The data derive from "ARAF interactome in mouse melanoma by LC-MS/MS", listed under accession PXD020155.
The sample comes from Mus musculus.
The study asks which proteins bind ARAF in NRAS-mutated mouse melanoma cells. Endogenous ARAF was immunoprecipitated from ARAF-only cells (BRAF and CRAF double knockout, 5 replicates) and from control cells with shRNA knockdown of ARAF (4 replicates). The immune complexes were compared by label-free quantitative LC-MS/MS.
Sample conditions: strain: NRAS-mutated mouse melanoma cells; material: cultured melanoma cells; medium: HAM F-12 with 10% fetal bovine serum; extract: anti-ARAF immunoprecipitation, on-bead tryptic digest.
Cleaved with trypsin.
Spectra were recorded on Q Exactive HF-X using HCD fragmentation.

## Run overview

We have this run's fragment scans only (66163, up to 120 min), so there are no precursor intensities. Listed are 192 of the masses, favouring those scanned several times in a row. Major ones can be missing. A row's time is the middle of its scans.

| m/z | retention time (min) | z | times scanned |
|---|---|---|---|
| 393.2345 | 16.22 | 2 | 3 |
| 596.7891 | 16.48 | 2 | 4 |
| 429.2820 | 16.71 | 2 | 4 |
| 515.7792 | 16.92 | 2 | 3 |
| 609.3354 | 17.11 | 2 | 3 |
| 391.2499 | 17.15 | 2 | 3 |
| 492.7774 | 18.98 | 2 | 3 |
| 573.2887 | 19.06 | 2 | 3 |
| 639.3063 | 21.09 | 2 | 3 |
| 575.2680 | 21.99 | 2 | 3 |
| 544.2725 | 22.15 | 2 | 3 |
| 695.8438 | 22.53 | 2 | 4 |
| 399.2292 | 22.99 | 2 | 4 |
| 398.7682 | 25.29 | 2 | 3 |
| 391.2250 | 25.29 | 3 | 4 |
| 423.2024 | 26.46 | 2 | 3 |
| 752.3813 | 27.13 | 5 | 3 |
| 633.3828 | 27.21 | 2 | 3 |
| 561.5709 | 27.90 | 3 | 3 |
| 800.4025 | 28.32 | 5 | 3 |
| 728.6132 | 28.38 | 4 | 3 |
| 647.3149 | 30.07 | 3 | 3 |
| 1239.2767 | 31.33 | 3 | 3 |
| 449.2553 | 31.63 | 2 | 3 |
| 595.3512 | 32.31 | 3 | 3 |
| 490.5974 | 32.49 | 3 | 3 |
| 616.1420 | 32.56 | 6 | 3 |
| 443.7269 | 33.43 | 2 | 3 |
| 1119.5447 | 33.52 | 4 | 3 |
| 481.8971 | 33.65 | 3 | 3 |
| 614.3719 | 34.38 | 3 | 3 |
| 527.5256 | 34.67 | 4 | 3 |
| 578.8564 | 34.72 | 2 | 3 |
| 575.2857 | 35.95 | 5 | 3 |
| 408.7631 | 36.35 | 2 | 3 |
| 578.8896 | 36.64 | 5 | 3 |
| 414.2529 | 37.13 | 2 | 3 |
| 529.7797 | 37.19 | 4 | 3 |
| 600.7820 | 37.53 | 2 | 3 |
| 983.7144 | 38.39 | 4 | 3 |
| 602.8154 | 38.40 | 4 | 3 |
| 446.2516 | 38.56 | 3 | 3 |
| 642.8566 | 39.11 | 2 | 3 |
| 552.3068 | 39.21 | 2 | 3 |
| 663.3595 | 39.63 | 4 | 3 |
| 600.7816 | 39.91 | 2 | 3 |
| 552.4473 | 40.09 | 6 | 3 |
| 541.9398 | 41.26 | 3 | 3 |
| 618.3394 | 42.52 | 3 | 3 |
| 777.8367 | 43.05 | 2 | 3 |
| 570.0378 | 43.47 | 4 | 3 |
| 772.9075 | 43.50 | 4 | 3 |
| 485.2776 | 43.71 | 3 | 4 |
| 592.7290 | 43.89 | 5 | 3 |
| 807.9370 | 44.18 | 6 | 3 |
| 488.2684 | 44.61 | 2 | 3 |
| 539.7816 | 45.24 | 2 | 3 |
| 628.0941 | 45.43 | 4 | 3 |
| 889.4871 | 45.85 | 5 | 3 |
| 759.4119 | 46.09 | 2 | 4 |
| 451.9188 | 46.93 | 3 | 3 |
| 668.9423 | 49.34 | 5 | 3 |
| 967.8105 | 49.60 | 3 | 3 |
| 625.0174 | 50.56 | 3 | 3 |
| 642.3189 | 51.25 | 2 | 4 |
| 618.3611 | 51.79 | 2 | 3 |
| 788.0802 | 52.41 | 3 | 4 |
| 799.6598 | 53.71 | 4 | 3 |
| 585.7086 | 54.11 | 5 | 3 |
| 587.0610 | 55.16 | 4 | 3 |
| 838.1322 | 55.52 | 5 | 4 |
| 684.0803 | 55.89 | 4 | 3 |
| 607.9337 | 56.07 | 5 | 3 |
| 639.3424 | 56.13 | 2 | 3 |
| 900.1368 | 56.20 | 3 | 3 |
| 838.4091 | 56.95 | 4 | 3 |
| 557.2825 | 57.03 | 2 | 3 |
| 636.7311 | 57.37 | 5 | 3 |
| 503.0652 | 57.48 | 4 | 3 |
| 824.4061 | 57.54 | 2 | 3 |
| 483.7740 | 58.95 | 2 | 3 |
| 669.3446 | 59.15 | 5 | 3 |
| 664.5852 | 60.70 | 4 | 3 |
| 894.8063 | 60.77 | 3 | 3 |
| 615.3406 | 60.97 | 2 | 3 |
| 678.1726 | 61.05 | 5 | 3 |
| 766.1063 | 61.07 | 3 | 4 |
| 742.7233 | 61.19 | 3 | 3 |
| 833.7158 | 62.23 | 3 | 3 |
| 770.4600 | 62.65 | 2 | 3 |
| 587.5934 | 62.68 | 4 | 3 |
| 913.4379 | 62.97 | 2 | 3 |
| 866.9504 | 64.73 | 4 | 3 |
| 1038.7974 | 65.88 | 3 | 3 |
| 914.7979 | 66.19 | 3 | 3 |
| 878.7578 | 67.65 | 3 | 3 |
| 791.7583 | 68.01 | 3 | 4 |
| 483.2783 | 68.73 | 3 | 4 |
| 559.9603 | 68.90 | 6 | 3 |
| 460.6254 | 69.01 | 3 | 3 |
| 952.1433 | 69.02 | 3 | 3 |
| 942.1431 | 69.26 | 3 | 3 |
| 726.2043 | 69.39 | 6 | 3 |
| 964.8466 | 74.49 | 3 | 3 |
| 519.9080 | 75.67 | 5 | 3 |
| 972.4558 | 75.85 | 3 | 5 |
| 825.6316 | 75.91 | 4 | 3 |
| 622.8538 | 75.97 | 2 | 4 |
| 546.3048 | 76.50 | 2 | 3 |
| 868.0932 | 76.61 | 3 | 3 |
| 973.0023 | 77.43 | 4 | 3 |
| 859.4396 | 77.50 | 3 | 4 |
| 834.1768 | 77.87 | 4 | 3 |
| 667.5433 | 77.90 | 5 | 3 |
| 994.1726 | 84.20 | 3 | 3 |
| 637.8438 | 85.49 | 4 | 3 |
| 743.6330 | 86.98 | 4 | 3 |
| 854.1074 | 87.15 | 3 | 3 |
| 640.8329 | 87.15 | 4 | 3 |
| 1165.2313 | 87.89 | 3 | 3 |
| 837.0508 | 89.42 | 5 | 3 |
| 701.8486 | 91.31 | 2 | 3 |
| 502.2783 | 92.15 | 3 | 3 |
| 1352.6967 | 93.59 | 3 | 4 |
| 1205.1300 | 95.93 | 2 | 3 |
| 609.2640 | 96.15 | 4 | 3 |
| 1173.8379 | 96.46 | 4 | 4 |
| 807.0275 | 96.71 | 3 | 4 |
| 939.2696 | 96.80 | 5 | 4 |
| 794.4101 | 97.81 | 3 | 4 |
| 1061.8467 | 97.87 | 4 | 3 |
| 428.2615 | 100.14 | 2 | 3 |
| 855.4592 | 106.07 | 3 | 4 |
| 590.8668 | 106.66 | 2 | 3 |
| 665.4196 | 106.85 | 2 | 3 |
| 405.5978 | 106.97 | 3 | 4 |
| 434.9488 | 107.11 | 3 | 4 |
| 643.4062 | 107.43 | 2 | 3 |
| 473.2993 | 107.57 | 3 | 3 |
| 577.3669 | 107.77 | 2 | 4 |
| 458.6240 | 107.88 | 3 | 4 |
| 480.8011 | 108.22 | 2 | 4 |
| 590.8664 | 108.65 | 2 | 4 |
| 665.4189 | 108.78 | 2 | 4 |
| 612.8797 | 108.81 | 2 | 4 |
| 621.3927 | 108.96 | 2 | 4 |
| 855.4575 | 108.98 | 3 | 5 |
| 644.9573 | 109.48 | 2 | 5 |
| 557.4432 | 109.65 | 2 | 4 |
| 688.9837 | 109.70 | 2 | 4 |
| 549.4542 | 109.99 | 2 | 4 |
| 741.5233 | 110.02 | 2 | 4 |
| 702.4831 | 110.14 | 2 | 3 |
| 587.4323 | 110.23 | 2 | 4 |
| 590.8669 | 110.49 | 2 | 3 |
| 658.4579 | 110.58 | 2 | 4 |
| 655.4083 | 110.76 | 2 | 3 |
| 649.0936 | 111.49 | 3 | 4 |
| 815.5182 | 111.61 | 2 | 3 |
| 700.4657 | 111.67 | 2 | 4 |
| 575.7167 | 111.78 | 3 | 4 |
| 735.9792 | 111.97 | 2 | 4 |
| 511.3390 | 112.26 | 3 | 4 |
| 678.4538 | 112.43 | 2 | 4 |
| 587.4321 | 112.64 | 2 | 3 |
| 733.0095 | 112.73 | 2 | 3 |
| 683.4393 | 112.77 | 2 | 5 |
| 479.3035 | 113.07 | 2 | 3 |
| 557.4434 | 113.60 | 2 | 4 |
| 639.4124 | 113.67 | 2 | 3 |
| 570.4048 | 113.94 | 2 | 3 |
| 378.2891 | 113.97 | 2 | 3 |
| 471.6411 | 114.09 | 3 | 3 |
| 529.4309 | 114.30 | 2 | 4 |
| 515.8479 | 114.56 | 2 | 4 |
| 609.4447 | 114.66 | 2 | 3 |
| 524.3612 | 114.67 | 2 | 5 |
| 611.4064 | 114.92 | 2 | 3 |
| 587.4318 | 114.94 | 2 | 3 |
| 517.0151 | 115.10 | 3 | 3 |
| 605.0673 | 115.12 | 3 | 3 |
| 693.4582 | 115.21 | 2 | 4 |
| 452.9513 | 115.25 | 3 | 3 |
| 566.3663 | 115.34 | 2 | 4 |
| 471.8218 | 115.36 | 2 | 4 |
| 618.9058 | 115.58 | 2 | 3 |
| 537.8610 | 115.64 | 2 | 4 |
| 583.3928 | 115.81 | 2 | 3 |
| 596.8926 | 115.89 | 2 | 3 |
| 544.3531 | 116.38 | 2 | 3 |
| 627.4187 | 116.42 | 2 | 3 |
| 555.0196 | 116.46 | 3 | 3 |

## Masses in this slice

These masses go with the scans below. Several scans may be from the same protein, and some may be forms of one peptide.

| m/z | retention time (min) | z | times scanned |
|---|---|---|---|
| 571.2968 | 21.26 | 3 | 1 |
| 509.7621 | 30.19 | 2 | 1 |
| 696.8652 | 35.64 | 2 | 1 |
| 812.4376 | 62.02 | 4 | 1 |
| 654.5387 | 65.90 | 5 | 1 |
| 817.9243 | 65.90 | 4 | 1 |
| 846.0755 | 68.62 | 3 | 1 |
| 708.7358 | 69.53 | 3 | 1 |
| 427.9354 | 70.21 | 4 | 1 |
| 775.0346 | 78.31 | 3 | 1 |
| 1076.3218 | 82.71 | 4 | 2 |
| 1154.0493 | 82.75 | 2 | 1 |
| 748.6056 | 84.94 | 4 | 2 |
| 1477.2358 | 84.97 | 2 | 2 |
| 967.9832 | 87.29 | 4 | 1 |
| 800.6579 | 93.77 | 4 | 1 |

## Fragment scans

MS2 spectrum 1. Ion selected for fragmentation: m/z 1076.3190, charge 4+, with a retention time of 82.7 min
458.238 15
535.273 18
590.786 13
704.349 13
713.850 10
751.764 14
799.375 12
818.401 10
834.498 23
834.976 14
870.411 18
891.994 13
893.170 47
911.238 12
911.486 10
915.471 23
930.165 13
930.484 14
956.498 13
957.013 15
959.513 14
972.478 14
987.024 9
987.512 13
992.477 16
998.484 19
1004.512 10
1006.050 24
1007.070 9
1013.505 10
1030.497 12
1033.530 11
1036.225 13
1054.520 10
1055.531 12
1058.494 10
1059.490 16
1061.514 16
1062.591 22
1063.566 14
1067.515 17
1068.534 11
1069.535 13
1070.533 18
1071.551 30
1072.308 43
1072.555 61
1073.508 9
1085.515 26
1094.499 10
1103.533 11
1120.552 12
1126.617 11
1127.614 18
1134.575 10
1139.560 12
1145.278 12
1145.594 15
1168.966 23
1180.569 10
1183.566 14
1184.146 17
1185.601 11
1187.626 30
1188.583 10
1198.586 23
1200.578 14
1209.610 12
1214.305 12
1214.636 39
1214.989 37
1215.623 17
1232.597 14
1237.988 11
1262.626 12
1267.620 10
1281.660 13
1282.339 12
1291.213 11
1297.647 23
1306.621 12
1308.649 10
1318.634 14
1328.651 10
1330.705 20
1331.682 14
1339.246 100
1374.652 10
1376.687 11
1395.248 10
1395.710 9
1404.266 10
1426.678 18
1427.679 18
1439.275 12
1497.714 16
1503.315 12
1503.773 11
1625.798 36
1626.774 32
Candidate sequences:
#1 SSLATMAHAQSLVEAQPNVDKLVEDHLAVQSLIRAYQIR	fairly confident, 90%
Protein: 2-oxoglutarate dehydrogenase complex component E1 (Ogdh, Q60597)
Assignments:
- 590.786: b12-H2O++
- 713.850: b14++
- 799.375: b8
- 834.498: y14++
- 870.411: b9
- 891.994: y15++
- 893.170: y23+++
- 956.498: y16++
- 959.513: y25+++
- 998.484: b10
- 1006.050: y17++
- 1062.591: y18++
- 1067.515: b11-H2O
- 1085.515: b11
- 1180.569: b12-H2O
- 1184.146: y20++
- 1187.626: b23-NH3++
- 1198.586: b12
- 1214.305: y32+++
- 1214.636: y32+++ isotope
- 1237.988: y33+++
- 1281.660: y34+++
- 1297.647: b13
- 1330.705: y23-NH3++
- 1339.246: y23++
- 1426.678: b14
- 1427.679: b14 isotope
- 1497.714: b15
- 1503.315: y26++
- 1625.798: b16

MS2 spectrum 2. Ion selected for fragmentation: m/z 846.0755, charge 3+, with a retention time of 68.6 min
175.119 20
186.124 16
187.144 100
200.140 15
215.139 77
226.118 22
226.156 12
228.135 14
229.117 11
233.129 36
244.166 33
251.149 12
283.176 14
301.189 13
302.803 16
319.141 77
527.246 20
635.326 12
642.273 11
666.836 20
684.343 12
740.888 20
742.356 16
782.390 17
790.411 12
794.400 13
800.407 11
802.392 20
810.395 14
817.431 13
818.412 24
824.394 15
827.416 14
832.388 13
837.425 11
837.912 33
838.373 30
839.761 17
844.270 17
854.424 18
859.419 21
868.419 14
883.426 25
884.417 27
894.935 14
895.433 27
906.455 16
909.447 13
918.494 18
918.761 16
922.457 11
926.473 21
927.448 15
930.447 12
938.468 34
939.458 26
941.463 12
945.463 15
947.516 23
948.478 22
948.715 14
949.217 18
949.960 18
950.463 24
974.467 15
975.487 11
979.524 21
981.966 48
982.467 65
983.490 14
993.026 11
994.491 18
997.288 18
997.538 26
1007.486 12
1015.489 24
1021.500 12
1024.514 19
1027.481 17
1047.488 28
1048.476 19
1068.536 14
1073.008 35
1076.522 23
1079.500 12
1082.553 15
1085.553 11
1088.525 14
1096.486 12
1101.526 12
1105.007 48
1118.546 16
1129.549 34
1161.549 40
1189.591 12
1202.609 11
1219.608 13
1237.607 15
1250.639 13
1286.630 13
Candidate sequences:
#1 TIIDMSSANGVDYVIM(+15.99)GMPHRGR	tentative, 45%
#2 TIIDMSSANGVDYVIMGM(+15.99)PHRGR	tentative, 45%
Protein: 2-oxoglutarate dehydrogenase complex component E1 (Ogdh, Q60597)
Assignments under the best match:
- 175.119: y1
- 187.144: a2
- 215.139: b2
- 666.836: y11++
- 802.392: y14++
- 827.416: y15-CH4SO++
- 859.419: y15++
- 894.935: y16++
- 895.433: y16++ isotope
- 981.966: y18++
- 982.467: y18++ isotope
- 1015.489: y19-CH4SO++
- 1047.488: y19++
- 1073.008: y20-CH4SO++
- 1096.486: y20-NH3++
- 1105.007: y20++
- 1129.549: y21-CH4SO++
- 1161.549: y21++

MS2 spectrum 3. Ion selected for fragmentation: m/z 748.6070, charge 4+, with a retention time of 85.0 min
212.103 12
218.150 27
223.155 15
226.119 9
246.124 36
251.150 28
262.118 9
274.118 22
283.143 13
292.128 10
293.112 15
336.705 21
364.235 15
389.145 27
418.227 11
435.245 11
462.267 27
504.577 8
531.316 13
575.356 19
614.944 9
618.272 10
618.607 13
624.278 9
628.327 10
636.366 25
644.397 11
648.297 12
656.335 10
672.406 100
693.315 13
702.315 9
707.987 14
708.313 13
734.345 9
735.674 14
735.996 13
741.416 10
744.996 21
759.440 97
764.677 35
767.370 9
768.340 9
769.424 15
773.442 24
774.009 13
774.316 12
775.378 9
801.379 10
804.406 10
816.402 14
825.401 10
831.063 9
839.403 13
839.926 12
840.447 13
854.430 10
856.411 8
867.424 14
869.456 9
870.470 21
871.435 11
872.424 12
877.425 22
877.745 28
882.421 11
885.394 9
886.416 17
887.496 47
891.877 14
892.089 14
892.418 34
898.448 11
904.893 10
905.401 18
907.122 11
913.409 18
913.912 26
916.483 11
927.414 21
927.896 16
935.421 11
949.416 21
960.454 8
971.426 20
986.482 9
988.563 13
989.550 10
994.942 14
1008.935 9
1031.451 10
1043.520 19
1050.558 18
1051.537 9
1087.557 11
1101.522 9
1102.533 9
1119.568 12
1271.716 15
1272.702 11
Candidate sequences:
#1 SWDIFFRNTNAGAPPGTAYQSPLSLSR with a calcium ion in place of two protons (+37.947 Da); the site is not settled	tentative, 40%
Protein: 2-oxoglutarate dehydrogenase complex component E1 (Ogdh, Q60597), if the peptide is right
Assignments:
- 226.119: internal GAP
- 246.124: a2
- 274.118: b2
- 336.705: y6++
- 435.245: y8-H2O++
- 462.267: y4
- 575.356: y5
- 672.406: y6
- 759.440: y7
- 870.470: y8-NH3
- 885.394: b16++
- 887.496: y8
- 971.426: b18++
- 1050.558: y9

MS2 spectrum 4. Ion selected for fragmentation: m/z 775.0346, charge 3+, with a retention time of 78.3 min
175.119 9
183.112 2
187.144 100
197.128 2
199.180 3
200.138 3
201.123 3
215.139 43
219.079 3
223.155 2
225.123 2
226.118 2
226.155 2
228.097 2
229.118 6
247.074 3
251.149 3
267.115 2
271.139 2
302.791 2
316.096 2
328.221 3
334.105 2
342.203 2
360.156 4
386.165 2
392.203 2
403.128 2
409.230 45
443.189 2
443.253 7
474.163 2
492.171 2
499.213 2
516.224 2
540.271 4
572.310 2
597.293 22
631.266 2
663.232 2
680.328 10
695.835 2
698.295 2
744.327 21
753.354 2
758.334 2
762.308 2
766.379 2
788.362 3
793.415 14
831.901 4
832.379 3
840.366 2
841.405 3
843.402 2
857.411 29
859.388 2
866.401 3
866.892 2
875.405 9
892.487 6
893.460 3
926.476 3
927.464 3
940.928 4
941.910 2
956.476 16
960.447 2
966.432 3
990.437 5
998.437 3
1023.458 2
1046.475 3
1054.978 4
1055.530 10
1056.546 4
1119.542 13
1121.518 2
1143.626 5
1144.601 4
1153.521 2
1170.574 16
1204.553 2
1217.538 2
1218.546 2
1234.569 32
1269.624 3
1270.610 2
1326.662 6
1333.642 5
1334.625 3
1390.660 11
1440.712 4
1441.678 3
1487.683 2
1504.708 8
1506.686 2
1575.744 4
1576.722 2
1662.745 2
Candidate sequences:
#1 TIIDMSSANGVDYVIM(+15.99)GMPHR	confident, 99%
Protein: 2-oxoglutarate dehydrogenase complex component E1 (Ogdh, Q60597)
Assignments:
- 175.119: y1
- 187.144: a2
- 197.128: b2-H2O
- 201.123: internal ID-CO
- 215.139: b2
- 219.079: internal MS
- 229.118: internal ID
- 247.074: internal DM
- 271.139: internal NGV
- 316.096: internal DMS-H2O
- 328.221: b3
- 334.105: internal DMS
- 342.203: internal IID
- 360.156: internal IDM
- 386.165: internal NGVD
- 392.203: y3-NH3
- 409.230: y3
- 443.253: b4
- 540.271: y4
- 597.293: y5
- 680.328: y6-CH4SO
- 695.835: y12++
- 744.327: y6
- 788.362: y14++
- 793.415: y7-CH4SO
- 831.901: y15++
- 843.402: y16-CH4SO++
- 857.411: y7
- 866.401: y16-H2O++
- 866.892: y16-NH3++
- 875.405: y16++
- 892.487: y8-CH4SO
- 940.928: y17++
- 956.476: y8
- 998.437: y18++
- 1046.475: y19-NH3++
- 1054.978: y19++
- 1119.542: y9
- 1170.574: y10-CH4SO
- 1204.553: b12
- 1217.538: y10-NH3
- 1218.546: y10-NH3 isotope
- 1234.569: y10
- 1326.662: y12-CH4SO
- 1333.642: y11
- 1390.660: y12
- 1440.712: y13-CH4SO
- 1487.683: y13-NH3
- 1504.708: y13
- 1575.744: y14

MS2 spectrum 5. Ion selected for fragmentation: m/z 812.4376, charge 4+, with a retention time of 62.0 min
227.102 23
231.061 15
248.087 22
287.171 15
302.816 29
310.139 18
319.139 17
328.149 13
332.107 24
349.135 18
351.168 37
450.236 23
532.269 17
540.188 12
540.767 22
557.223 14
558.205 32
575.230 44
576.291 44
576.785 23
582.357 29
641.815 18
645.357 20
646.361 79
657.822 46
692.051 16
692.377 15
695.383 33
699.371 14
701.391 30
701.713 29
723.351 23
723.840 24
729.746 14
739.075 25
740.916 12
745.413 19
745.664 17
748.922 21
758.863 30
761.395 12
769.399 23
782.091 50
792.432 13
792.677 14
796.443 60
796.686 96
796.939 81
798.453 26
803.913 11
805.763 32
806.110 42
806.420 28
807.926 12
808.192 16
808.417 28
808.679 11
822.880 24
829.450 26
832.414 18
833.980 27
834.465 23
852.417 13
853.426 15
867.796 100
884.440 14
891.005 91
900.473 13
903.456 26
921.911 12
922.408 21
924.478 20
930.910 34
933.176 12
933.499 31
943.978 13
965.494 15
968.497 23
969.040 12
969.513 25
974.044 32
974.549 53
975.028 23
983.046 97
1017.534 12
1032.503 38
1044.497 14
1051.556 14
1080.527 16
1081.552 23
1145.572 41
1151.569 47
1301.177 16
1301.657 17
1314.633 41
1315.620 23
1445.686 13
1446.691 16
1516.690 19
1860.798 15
Candidate sequences:
#1 INRVTDRNITLSLVANPSHLEAADPVVM(+15.99)GK	confident, 99%
Protein: 2-oxoglutarate dehydrogenase complex component E1 (Ogdh, Q60597)
Assignments:
- 287.171: y3-CH4SO
- 351.168: y3
- 450.236: y4
- 532.269: y5-NH3
- 582.357: y6-CH4SO
- 641.815: y12++
- 646.361: y6
- 692.377: b12++
- 699.371: b6
- 701.391: b19+++
- 739.075: b20+++
- 748.922: b13++
- 761.395: y7
- 782.091: b21+++
- 798.453: b14++
- 805.763: b22+++
- 807.926: precursor-H2O++++
- 808.192: precursor-NH3++++
- 829.450: b23+++
- 832.414: y8
- 833.980: b15++
- 867.796: b24+++
- 891.005: b16++
- 903.456: y9
- 933.176: b26+++
- 968.497: y10-CH4SO
- 969.513: b8
- 974.044: b18-H2O++
- 974.549: b18-NH3++
- 983.046: b18++
- 1032.503: y10
- 1051.556: b19++
- 1145.572: y11
- 1301.177: b24++

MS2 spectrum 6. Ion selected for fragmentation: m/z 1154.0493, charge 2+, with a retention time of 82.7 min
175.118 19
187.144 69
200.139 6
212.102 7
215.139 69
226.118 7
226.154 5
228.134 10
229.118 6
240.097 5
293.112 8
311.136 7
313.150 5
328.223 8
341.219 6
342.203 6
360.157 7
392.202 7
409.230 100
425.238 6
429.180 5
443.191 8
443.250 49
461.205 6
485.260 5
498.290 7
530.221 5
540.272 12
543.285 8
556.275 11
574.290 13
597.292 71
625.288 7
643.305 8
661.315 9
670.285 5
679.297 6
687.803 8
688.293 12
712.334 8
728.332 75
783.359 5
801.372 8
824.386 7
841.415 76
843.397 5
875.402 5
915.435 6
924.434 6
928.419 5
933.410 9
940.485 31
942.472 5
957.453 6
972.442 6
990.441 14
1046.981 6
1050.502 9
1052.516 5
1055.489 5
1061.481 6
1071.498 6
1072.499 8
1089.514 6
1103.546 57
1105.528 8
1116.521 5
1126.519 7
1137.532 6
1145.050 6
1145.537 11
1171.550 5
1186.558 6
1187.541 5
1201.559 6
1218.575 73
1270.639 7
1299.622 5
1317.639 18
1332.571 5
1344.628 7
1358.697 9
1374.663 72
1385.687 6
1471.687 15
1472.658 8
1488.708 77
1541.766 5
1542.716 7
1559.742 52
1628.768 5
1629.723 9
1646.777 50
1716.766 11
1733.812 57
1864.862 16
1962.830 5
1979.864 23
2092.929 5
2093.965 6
Relative to scan 4, the neutral mass is about 16.00 Da lighter. Shared peaks include scan 4's b2, b3, b4, y1, y3, y4 and y5. Moved by the same mass: scan 4's y6 to 728.332, y7 to 841.415, y8 to 940.485, y9 to 1103.546, y10 to 1218.575.
Candidate sequences:
#1 TIIDMSSANGVDYVIMGMPHR	confident, 99%
Protein: 2-oxoglutarate dehydrogenase complex component E1 (Ogdh, Q60597)
Assignments:
- 175.118: y1
- 187.144: a2
- 215.139: b2
- 229.118: internal ID
- 328.223: b3
- 342.203: internal IID
- 360.157: internal IDM
- 392.202: y3-NH3
- 409.230: y3
- 425.238: b4-H2O
- 443.250: b4
- 540.272: y4
- 556.275: b5-H2O
- 574.290: b5
- 597.292: y5
- 643.305: b6-H2O
- 661.315: b6
- 728.332: y6
- 801.372: b8-H2O
- 824.386: y7-NH3
- 841.415: y7
- 940.485: y8
- 972.442: b10-H2O
- 1046.981: y19++
- 1072.499: b11-NH3
- 1089.514: b11
- 1103.546: y9
- 1145.050: precursor-H2O++
- 1145.537: precursor-NH3++
- 1218.575: y10
- 1299.622: y11-H2O
- 1317.639: y11
- 1374.663: y12
- 1471.687: y13-NH3
- 1488.708: y13
- 1542.716: y14-NH3
- 1559.742: y14
- 1628.768: y15-H2O
- 1646.777: y15
- 1716.766: y16-NH3
- 1733.812: y16
- 1864.862: y17
- 1962.830: y18-NH3
- 1979.864: y18

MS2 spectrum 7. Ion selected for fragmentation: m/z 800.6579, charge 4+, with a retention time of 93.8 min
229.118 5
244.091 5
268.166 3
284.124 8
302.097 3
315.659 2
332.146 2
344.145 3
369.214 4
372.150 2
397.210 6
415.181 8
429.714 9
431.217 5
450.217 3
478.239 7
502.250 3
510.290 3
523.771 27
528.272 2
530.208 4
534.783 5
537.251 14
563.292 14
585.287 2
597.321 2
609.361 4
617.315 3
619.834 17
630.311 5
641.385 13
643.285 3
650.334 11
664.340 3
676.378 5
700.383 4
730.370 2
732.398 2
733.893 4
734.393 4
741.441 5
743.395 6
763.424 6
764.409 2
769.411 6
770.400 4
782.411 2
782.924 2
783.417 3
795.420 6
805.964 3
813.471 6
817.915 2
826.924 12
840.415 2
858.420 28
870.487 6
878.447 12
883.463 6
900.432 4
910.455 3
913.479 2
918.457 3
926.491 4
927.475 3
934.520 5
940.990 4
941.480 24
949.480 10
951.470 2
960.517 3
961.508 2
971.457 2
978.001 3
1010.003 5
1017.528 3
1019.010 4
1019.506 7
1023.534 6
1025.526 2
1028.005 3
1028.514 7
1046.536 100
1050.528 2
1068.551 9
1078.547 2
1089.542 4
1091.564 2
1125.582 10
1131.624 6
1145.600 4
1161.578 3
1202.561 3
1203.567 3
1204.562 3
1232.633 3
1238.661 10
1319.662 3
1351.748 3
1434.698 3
Candidate sequences:
#1 GHHVAQLDPLGILDADLDSSVPADIISSTDK	confident, 99%
Protein: 2-oxoglutarate dehydrogenase complex component E1 (Ogdh, Q60597)
Assignments:
- 229.118: internal LD
- 268.166: internal PLG
- 284.124: internal PAD
- 302.097: internal DAD
- 315.659: b6++
- 332.146: b3
- 344.145: internal DLD
- 397.210: internal PADI
- 415.181: internal LDAD
- 429.714: b8++
- 431.217: b4
- 450.217: y4
- 478.239: b9++
- 502.250: b5
- 510.290: internal PADII
- 523.771: y10++
- 534.783: b10++
- 537.251: y5
- 563.292: b11++
- 597.321: internal PADIIS
- 609.361: internal PLGILD
- 619.834: b12++
- 630.311: b6
- 650.334: y6
- 676.378: b13++
- 733.893: b14++
- 734.393: b14++ isotope
- 743.395: b7
- 763.424: y7
- 769.411: b15++
- 817.915: b16-H2O++
- 826.924: b16++
- 840.415: b8-H2O
- 858.420: b8
- 878.447: y8
- 883.463: b17++
- 940.990: b18++
- 949.480: y9
- 1019.010: b20-H2O++
- 1019.506: b20-NH3++
- 1028.005: b20++
- 1028.514: y10-H2O
- 1046.536: y10
- 1068.551: b10
- 1125.582: b11
- 1145.600: y11
- 1161.578: b23++
- 1232.633: y12
- 1238.661: b12
- 1319.662: y13
- 1351.748: b13
- 1434.698: y14

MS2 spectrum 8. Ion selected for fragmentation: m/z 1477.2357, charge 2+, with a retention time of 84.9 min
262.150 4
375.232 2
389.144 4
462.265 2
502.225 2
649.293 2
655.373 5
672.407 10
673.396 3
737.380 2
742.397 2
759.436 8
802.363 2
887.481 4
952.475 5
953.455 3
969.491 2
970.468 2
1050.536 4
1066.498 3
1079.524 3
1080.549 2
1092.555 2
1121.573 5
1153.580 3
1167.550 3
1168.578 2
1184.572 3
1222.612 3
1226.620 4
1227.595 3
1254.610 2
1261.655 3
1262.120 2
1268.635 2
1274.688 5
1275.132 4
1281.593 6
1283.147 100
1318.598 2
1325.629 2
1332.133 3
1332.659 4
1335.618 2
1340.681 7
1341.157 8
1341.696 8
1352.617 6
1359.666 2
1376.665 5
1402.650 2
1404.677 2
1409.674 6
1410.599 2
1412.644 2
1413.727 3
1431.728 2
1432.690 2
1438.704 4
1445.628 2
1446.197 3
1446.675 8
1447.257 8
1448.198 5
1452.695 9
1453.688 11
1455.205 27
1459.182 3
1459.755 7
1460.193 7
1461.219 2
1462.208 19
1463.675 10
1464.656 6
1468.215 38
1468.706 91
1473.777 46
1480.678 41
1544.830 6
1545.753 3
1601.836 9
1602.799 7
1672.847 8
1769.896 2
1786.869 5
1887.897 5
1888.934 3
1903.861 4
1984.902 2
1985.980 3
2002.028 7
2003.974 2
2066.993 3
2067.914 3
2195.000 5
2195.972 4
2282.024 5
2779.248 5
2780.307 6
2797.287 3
Candidate sequences:
#1 SWDIFFRNTNAGAPPGTAYQSPLSLSR	confident, 99%
Protein: 2-oxoglutarate dehydrogenase complex component E1 (Ogdh, Q60597)
Assignments:
- 262.150: y2
- 375.232: y3
- 389.144: b3
- 462.265: y4
- 502.225: b4
- 649.293: b5
- 655.373: y6-NH3
- 672.407: y6
- 737.380: y14++
- 742.397: y7-NH3
- 759.436: y7
- 887.481: y8
- 952.475: b7
- 1050.536: y9
- 1066.498: b8
- 1121.573: y10
- 1167.550: b9
- 1222.612: y11
- 1226.620: y23++
- 1261.655: y12-H2O
- 1281.593: b10
- 1283.147: y24++
- 1332.133: y25-NH3++
- 1335.618: b11-NH3
- 1340.681: y25++
- 1352.617: b11
- 1359.666: y13-NH3
- 1409.674: b12
- 1452.695: a13
- 1453.688: a13 isotope
- 1463.675: b13-NH3
- 1468.215: precursor-H2O++
- 1468.706: precursor-NH3++
- 1473.777: y14
- 1480.678: b13
- 1544.830: y15
- 1601.836: y16
- 1672.847: y17
- 1769.896: y18-NH3
- 1786.869: y18
- 1903.861: b18
- 2002.028: y20
- 2066.993: b19
- 2195.000: b20
- 2282.024: b21

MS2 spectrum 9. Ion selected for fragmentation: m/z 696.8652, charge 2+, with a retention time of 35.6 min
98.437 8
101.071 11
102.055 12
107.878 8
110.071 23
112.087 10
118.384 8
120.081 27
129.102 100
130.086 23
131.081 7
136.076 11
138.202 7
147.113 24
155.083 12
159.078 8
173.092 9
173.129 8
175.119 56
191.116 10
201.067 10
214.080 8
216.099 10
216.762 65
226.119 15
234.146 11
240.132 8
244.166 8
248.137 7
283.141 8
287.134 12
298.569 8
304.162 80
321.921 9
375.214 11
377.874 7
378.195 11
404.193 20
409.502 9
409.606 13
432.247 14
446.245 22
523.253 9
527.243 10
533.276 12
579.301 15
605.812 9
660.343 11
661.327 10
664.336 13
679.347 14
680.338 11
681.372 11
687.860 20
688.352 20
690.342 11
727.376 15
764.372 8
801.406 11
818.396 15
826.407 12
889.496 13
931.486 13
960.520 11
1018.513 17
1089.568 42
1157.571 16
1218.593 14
Candidate sequences:
#1 FARSLQSVAEER	confident, 99%
Protein: Large ribosomal subunit protein eL15 (Rpl15, Q9CZM2)
Assignments:
- 101.071: immonium Q
- 102.055: immonium E
- 112.087: immonium R-NH3
- 120.081: immonium F
- 175.119: y1
- 191.116: a2
- 287.134: y2-NH3
- 304.162: y2
- 375.214: b3
- 579.301: y10-NH3++
- 687.860: precursor-H2O++
- 688.352: precursor-NH3++
- 690.342: y6
- 818.396: y7
- 889.496: b8
- 931.486: y8
- 960.520: b9
- 1018.513: y9
- 1089.568: b10

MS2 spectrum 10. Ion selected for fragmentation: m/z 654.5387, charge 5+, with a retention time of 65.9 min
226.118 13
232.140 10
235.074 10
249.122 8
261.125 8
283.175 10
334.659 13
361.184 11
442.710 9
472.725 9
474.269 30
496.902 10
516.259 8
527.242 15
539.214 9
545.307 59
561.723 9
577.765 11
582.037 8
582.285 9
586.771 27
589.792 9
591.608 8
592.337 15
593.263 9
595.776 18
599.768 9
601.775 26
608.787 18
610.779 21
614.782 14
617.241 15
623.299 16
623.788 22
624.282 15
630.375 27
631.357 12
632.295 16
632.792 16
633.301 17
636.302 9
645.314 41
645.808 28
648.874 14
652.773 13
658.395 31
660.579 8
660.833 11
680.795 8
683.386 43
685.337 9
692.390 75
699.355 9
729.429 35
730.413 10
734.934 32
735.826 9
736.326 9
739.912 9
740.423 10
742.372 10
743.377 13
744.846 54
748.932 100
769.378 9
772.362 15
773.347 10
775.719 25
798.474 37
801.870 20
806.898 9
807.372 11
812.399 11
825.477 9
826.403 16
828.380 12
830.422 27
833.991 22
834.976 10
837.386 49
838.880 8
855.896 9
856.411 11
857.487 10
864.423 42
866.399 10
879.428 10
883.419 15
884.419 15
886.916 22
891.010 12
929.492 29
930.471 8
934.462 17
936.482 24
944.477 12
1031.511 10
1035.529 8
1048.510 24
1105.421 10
Candidate sequences:
#1 INRVTDRNITLSLVANPSHLEAADPVVMGK and a calcium ion in place of two protons (+37.947 Da), position not fixed by the fragments	tentative, 40%
Protein: 2-oxoglutarate dehydrogenase complex component E1 (Ogdh, Q60597), if the peptide is right
Assignments:
- 496.902: y14+++
- 591.608: y17+++
- 592.337: b10++
- 630.375: y6
- 648.874: b11++
- 683.386: b12-H2O++
- 692.390: b12++
- 736.326: y14-NH3++
- 740.423: b13-NH3++
- 744.846: y14++
- 748.932: b13++
- 798.474: b14++
- 801.870: y15++
- 825.477: b15-NH3++
- 828.380: y16-H2O++
- 833.991: b15++
- 837.386: y16++
- 886.916: y17++
- 891.010: b16++
- 934.462: y18-H2O++

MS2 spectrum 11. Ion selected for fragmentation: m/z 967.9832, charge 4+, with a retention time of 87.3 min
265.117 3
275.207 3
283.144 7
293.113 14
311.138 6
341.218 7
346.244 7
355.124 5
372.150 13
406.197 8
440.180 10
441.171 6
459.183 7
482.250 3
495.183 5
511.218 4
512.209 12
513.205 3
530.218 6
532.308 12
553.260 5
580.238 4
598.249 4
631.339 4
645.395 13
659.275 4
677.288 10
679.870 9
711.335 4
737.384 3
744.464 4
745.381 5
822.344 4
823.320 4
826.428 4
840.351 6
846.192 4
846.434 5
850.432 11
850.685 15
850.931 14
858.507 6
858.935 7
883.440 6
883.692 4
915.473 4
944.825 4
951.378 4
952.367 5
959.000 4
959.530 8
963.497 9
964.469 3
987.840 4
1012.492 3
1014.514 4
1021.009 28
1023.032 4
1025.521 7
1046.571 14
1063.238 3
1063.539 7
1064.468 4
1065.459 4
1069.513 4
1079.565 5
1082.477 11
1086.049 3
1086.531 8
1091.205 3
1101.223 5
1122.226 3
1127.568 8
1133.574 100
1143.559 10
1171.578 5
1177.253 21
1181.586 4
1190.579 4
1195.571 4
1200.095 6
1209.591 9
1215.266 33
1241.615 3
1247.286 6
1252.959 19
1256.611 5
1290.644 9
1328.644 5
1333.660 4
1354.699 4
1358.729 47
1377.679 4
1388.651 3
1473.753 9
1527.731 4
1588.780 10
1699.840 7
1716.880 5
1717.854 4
Candidate sequences: none found

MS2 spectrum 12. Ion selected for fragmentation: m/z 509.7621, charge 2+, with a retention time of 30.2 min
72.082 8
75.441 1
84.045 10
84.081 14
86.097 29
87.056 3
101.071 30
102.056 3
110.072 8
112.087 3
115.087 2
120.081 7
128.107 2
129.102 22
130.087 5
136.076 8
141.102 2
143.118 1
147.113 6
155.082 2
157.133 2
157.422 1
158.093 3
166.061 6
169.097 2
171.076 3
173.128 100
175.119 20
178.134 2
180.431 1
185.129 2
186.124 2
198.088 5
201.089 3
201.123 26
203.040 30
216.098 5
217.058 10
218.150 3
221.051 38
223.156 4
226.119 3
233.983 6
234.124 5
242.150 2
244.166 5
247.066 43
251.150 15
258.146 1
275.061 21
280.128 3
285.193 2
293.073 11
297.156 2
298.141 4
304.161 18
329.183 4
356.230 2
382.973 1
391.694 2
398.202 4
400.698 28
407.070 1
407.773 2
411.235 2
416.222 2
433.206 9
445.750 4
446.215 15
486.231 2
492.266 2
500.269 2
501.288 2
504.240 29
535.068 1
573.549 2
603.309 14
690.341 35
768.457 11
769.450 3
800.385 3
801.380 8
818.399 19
Against scan 9, this peptide measures about 374.21 Da lighter. Recurring here: scan 9's y1, y2, y6 and y7.
Candidate sequences:
#1 SLQSVAEER	confident, 99%
Protein: Large ribosomal subunit protein eL15 (Rpl15, Q9CZM2)
Assignments:
- 72.082: immonium V
- 84.045: immonium E-H2O
- 86.097: immonium L/I
- 101.071: immonium Q
- 102.056: immonium E
- 112.087: immonium R-NH3
- 158.093: y1-NH3
- 173.128: a2
- 175.119: y1
- 198.088: internal QS-H2O
- 201.089: internal AE
- 201.123: b2
- 216.098: internal QS
- 242.150: internal LQ
- 258.146: internal SVA
- 304.161: y2
- 329.183: b3
- 398.202: b4-H2O
- 400.698: y7-H2O++
- 433.206: y3
- 486.231: y4-H2O
- 504.240: y4
- 603.309: y5
- 690.341: y6
- 800.385: y7-H2O
- 801.380: y7-NH3
- 818.399: y7

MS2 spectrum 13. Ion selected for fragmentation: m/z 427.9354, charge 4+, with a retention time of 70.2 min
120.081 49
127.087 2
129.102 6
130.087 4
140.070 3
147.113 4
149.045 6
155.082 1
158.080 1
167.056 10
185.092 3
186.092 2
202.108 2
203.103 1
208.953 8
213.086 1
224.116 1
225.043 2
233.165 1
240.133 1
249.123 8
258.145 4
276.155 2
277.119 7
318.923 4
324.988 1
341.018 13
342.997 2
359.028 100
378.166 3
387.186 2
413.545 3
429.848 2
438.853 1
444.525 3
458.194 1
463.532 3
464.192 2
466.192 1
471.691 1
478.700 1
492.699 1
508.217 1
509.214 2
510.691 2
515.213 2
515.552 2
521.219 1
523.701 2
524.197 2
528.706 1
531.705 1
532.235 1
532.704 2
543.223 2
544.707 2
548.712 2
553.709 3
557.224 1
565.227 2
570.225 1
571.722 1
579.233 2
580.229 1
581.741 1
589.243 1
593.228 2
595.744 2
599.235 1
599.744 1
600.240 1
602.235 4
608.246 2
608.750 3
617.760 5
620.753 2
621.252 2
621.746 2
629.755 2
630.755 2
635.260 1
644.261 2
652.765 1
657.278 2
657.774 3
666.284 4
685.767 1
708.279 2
Candidate sequences:
#1 FETPGIMQFTNEEK + a calcium ion in place of two protons (+37.947 Da) (site open)	fairly confident, 90%
Protein: 2-oxoglutarate dehydrogenase complex component E1 (Ogdh, Q60597)
Assignments:
- 120.081: immonium F
- 129.102: y1-H2O
- 130.087: y1-NH3
- 147.113: y1
- 249.123: a2
- 258.145: y2-H2O
- 276.155: y2
- 277.119: b2
- 378.166: b3
- 523.701: y8-H2O++
- 524.197: y8-NH3++
- 532.235: b5
- 532.704: y8++
- 589.243: y9++
- 608.750: y10-H2O++
- 617.760: y10++
- 657.278: y11-H2O++
- 657.774: y11-NH3++
- 666.284: y11++

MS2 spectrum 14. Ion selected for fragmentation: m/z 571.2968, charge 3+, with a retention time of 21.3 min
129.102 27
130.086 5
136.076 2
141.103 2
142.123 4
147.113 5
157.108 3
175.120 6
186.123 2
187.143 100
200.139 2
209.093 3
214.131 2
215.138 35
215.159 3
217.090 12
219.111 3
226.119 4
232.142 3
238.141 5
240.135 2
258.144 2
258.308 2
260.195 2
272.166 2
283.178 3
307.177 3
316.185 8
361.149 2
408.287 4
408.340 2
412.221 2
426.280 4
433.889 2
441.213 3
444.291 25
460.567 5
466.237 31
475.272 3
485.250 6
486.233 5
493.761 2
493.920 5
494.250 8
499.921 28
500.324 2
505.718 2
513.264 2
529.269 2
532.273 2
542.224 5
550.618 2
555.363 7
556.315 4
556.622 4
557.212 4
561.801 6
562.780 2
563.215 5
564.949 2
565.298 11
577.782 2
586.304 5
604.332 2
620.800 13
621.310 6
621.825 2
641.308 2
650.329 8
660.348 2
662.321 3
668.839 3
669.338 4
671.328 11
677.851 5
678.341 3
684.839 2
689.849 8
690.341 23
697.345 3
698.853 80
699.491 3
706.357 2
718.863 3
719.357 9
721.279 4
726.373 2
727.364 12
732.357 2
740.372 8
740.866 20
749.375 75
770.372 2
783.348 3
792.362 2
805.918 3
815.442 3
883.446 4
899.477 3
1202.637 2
Candidate sequences:
#1 TITPQNAPREESRGR	confident, 99%
Protein: Bcl-2-associated transcription factor 1 (Bclaf1, Q8K019)
Assignments:
- 157.108: y1-H2O
- 175.120: y1
- 187.143: a2
- 214.131: y2-H2O
- 215.138: b2
- 226.119: internal PQ
- 232.142: y2
- 238.141: y4++
- 316.185: b3
- 466.237: y12+++
- 475.272: y4
- 485.250: y8-NH3++
- 493.761: y8++
- 499.921: y13+++
- 529.269: y9++
- 565.298: precursor-H2O+++
- 577.782: y10-NH3++
- 586.304: y10++
- 650.329: y11++
- 689.849: y12-H2O++
- 690.341: y12-NH3++
- 698.853: y12++
- 726.373: b7
- 732.357: b13-NH3++
- 740.372: y13-H2O++
- 740.866: b13++
- 749.375: y13++
- 805.918: y14++

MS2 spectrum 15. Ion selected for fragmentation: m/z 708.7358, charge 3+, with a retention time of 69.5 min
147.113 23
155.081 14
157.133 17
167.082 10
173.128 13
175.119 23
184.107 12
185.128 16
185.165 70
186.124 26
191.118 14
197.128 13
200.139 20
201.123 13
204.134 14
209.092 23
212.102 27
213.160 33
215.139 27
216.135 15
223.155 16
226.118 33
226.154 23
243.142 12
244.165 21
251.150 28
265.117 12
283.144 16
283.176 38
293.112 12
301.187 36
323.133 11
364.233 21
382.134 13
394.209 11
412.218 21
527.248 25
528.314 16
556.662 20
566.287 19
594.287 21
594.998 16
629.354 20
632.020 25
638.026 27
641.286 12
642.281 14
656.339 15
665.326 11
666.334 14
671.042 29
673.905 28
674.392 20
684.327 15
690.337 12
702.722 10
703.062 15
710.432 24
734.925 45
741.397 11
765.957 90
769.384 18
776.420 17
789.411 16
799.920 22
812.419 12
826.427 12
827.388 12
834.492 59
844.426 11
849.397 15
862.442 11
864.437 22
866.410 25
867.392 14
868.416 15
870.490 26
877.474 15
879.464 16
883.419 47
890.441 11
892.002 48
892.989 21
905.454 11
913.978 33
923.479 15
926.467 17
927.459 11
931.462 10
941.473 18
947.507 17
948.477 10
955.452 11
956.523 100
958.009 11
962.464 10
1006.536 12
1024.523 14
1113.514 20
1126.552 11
Candidate sequences:
#1 LVEDHLAVQSLIRAYQIR	fairly confident, 90%
Protein: 2-oxoglutarate dehydrogenase complex component E1 (Ogdh, Q60597)
Assignments:
- 175.119: y1
- 185.165: a2
- 213.160: b2
- 382.134: internal EDH
- 594.287: b5
- 671.042: y17+++
- 673.905: y11++
- 703.062: precursor-NH3+++
- 765.957: y13++
- 834.492: y14++
- 877.474: b8
- 892.002: y15++
- 947.507: y16-H2O++
- 956.523: y16++

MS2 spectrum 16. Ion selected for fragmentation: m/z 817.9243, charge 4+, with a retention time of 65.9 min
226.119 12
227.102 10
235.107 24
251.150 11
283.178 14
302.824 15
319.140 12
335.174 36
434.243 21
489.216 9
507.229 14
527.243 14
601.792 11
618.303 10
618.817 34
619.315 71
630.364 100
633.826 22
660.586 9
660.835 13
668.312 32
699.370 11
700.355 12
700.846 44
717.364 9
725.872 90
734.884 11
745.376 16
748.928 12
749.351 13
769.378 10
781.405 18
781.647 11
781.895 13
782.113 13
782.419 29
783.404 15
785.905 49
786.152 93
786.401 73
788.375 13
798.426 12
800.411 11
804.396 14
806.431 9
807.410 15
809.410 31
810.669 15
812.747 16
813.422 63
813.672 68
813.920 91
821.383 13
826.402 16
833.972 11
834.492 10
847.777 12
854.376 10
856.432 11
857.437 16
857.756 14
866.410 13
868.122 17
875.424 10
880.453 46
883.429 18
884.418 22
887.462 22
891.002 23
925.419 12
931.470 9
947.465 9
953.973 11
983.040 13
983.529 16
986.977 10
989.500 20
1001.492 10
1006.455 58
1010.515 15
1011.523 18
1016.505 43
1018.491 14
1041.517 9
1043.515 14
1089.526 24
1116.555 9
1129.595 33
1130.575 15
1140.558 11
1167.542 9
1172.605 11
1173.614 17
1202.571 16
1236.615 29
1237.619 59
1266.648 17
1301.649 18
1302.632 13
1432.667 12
Candidate sequences:
#1 INRVTDRNITLSLVANPSHLEAADPVVMGK plus a calcium ion in place of two protons (+37.947 Da), site not determined	tentative, 40%
Protein: 2-oxoglutarate dehydrogenase complex component E1 (Ogdh, Q60597), if the peptide is right
Assignments:
- 335.174: y3
- 434.243: y4
- 630.364: y6
- 699.370: b6
- 748.928: b13++
- 813.422: precursor-H2O++++
- 813.672: precursor-NH3++++
- 813.920: precursor-NH3++++ isotope
- 833.972: b15++
- 854.376: y8
- 857.437: y24+++
- 880.453: b24+++
- 891.002: b16++
- 925.419: y9
- 983.040: b18++
- 986.977: y19++
- 1041.517: b29+++
- 1043.515: y20++
- 1167.542: y11

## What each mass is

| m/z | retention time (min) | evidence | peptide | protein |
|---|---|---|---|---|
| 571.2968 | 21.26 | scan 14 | TITPQNAPREESRGR | Bclaf1 |
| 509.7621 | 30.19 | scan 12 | SLQSVAEER | Rpl15 |
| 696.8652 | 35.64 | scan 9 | FARSLQSVAEER | Rpl15 |
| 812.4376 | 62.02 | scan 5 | INRVTDRNITLSLVANPSHLEAADPVVM(+15.99)GK | Ogdh |
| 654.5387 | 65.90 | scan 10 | INRVTDRNITLSLVANPSHLEAADPVVMGK with a calcium ion in place of two protons (+37.947 Da); the site is not settled (only a guess) | Ogdh, if the peptide is right |
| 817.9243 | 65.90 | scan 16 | INRVTDRNITLSLVANPSHLEAADPVVMGK with a calcium ion in place of two protons (+37.947 Da) (unlocalised) (only a guess) | Ogdh, if the peptide is right |
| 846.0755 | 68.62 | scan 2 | TIIDMSSANGVDYVIM(+15.99)GMPHRGR (site uncertain) | Ogdh |
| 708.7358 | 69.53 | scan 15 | LVEDHLAVQSLIRAYQIR | Ogdh |
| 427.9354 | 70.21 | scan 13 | FETPGIMQFTNEEK with a calcium ion in place of two protons (+37.947 Da) (unlocalised) | Ogdh |
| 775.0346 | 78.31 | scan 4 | TIIDMSSANGVDYVIM(+15.99)GMPHR | Ogdh |
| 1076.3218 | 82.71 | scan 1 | SSLATMAHAQSLVEAQPNVDKLVEDHLAVQSLIRAYQIR | Ogdh |
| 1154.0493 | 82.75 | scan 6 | TIIDMSSANGVDYVIMGMPHR | Ogdh |
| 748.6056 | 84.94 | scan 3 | SWDIFFRNTNAGAPPGTAYQSPLSLSR, carrying a calcium ion in place of two protons (+37.947 Da) at an undetermined site (only a guess) | Ogdh, if the peptide is right |
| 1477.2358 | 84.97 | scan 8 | SWDIFFRNTNAGAPPGTAYQSPLSLSR | Ogdh |
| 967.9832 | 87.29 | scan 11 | unknown | - |
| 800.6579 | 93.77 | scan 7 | GHHVAQLDPLGILDADLDSSVPADIISSTDK | Ogdh |

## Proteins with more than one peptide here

- Scans 1, 2, 4, 5, 6, 7, 8, 13 and 15: 8 peptides of 2-oxoglutarate dehydrogenase complex component E1 (Ogdh, Q60597). These scans cover residues 75-171, 238-251, 292-314 and 358-387 of its 1023 residues. Scans 3, 10 and 16 may belong here too.
- Scans 9 and 12: 2 peptides of Large ribosomal subunit protein eL15 (Rpl15, Q9CZM2). These scans cover residues 94-105 of its 204 residues.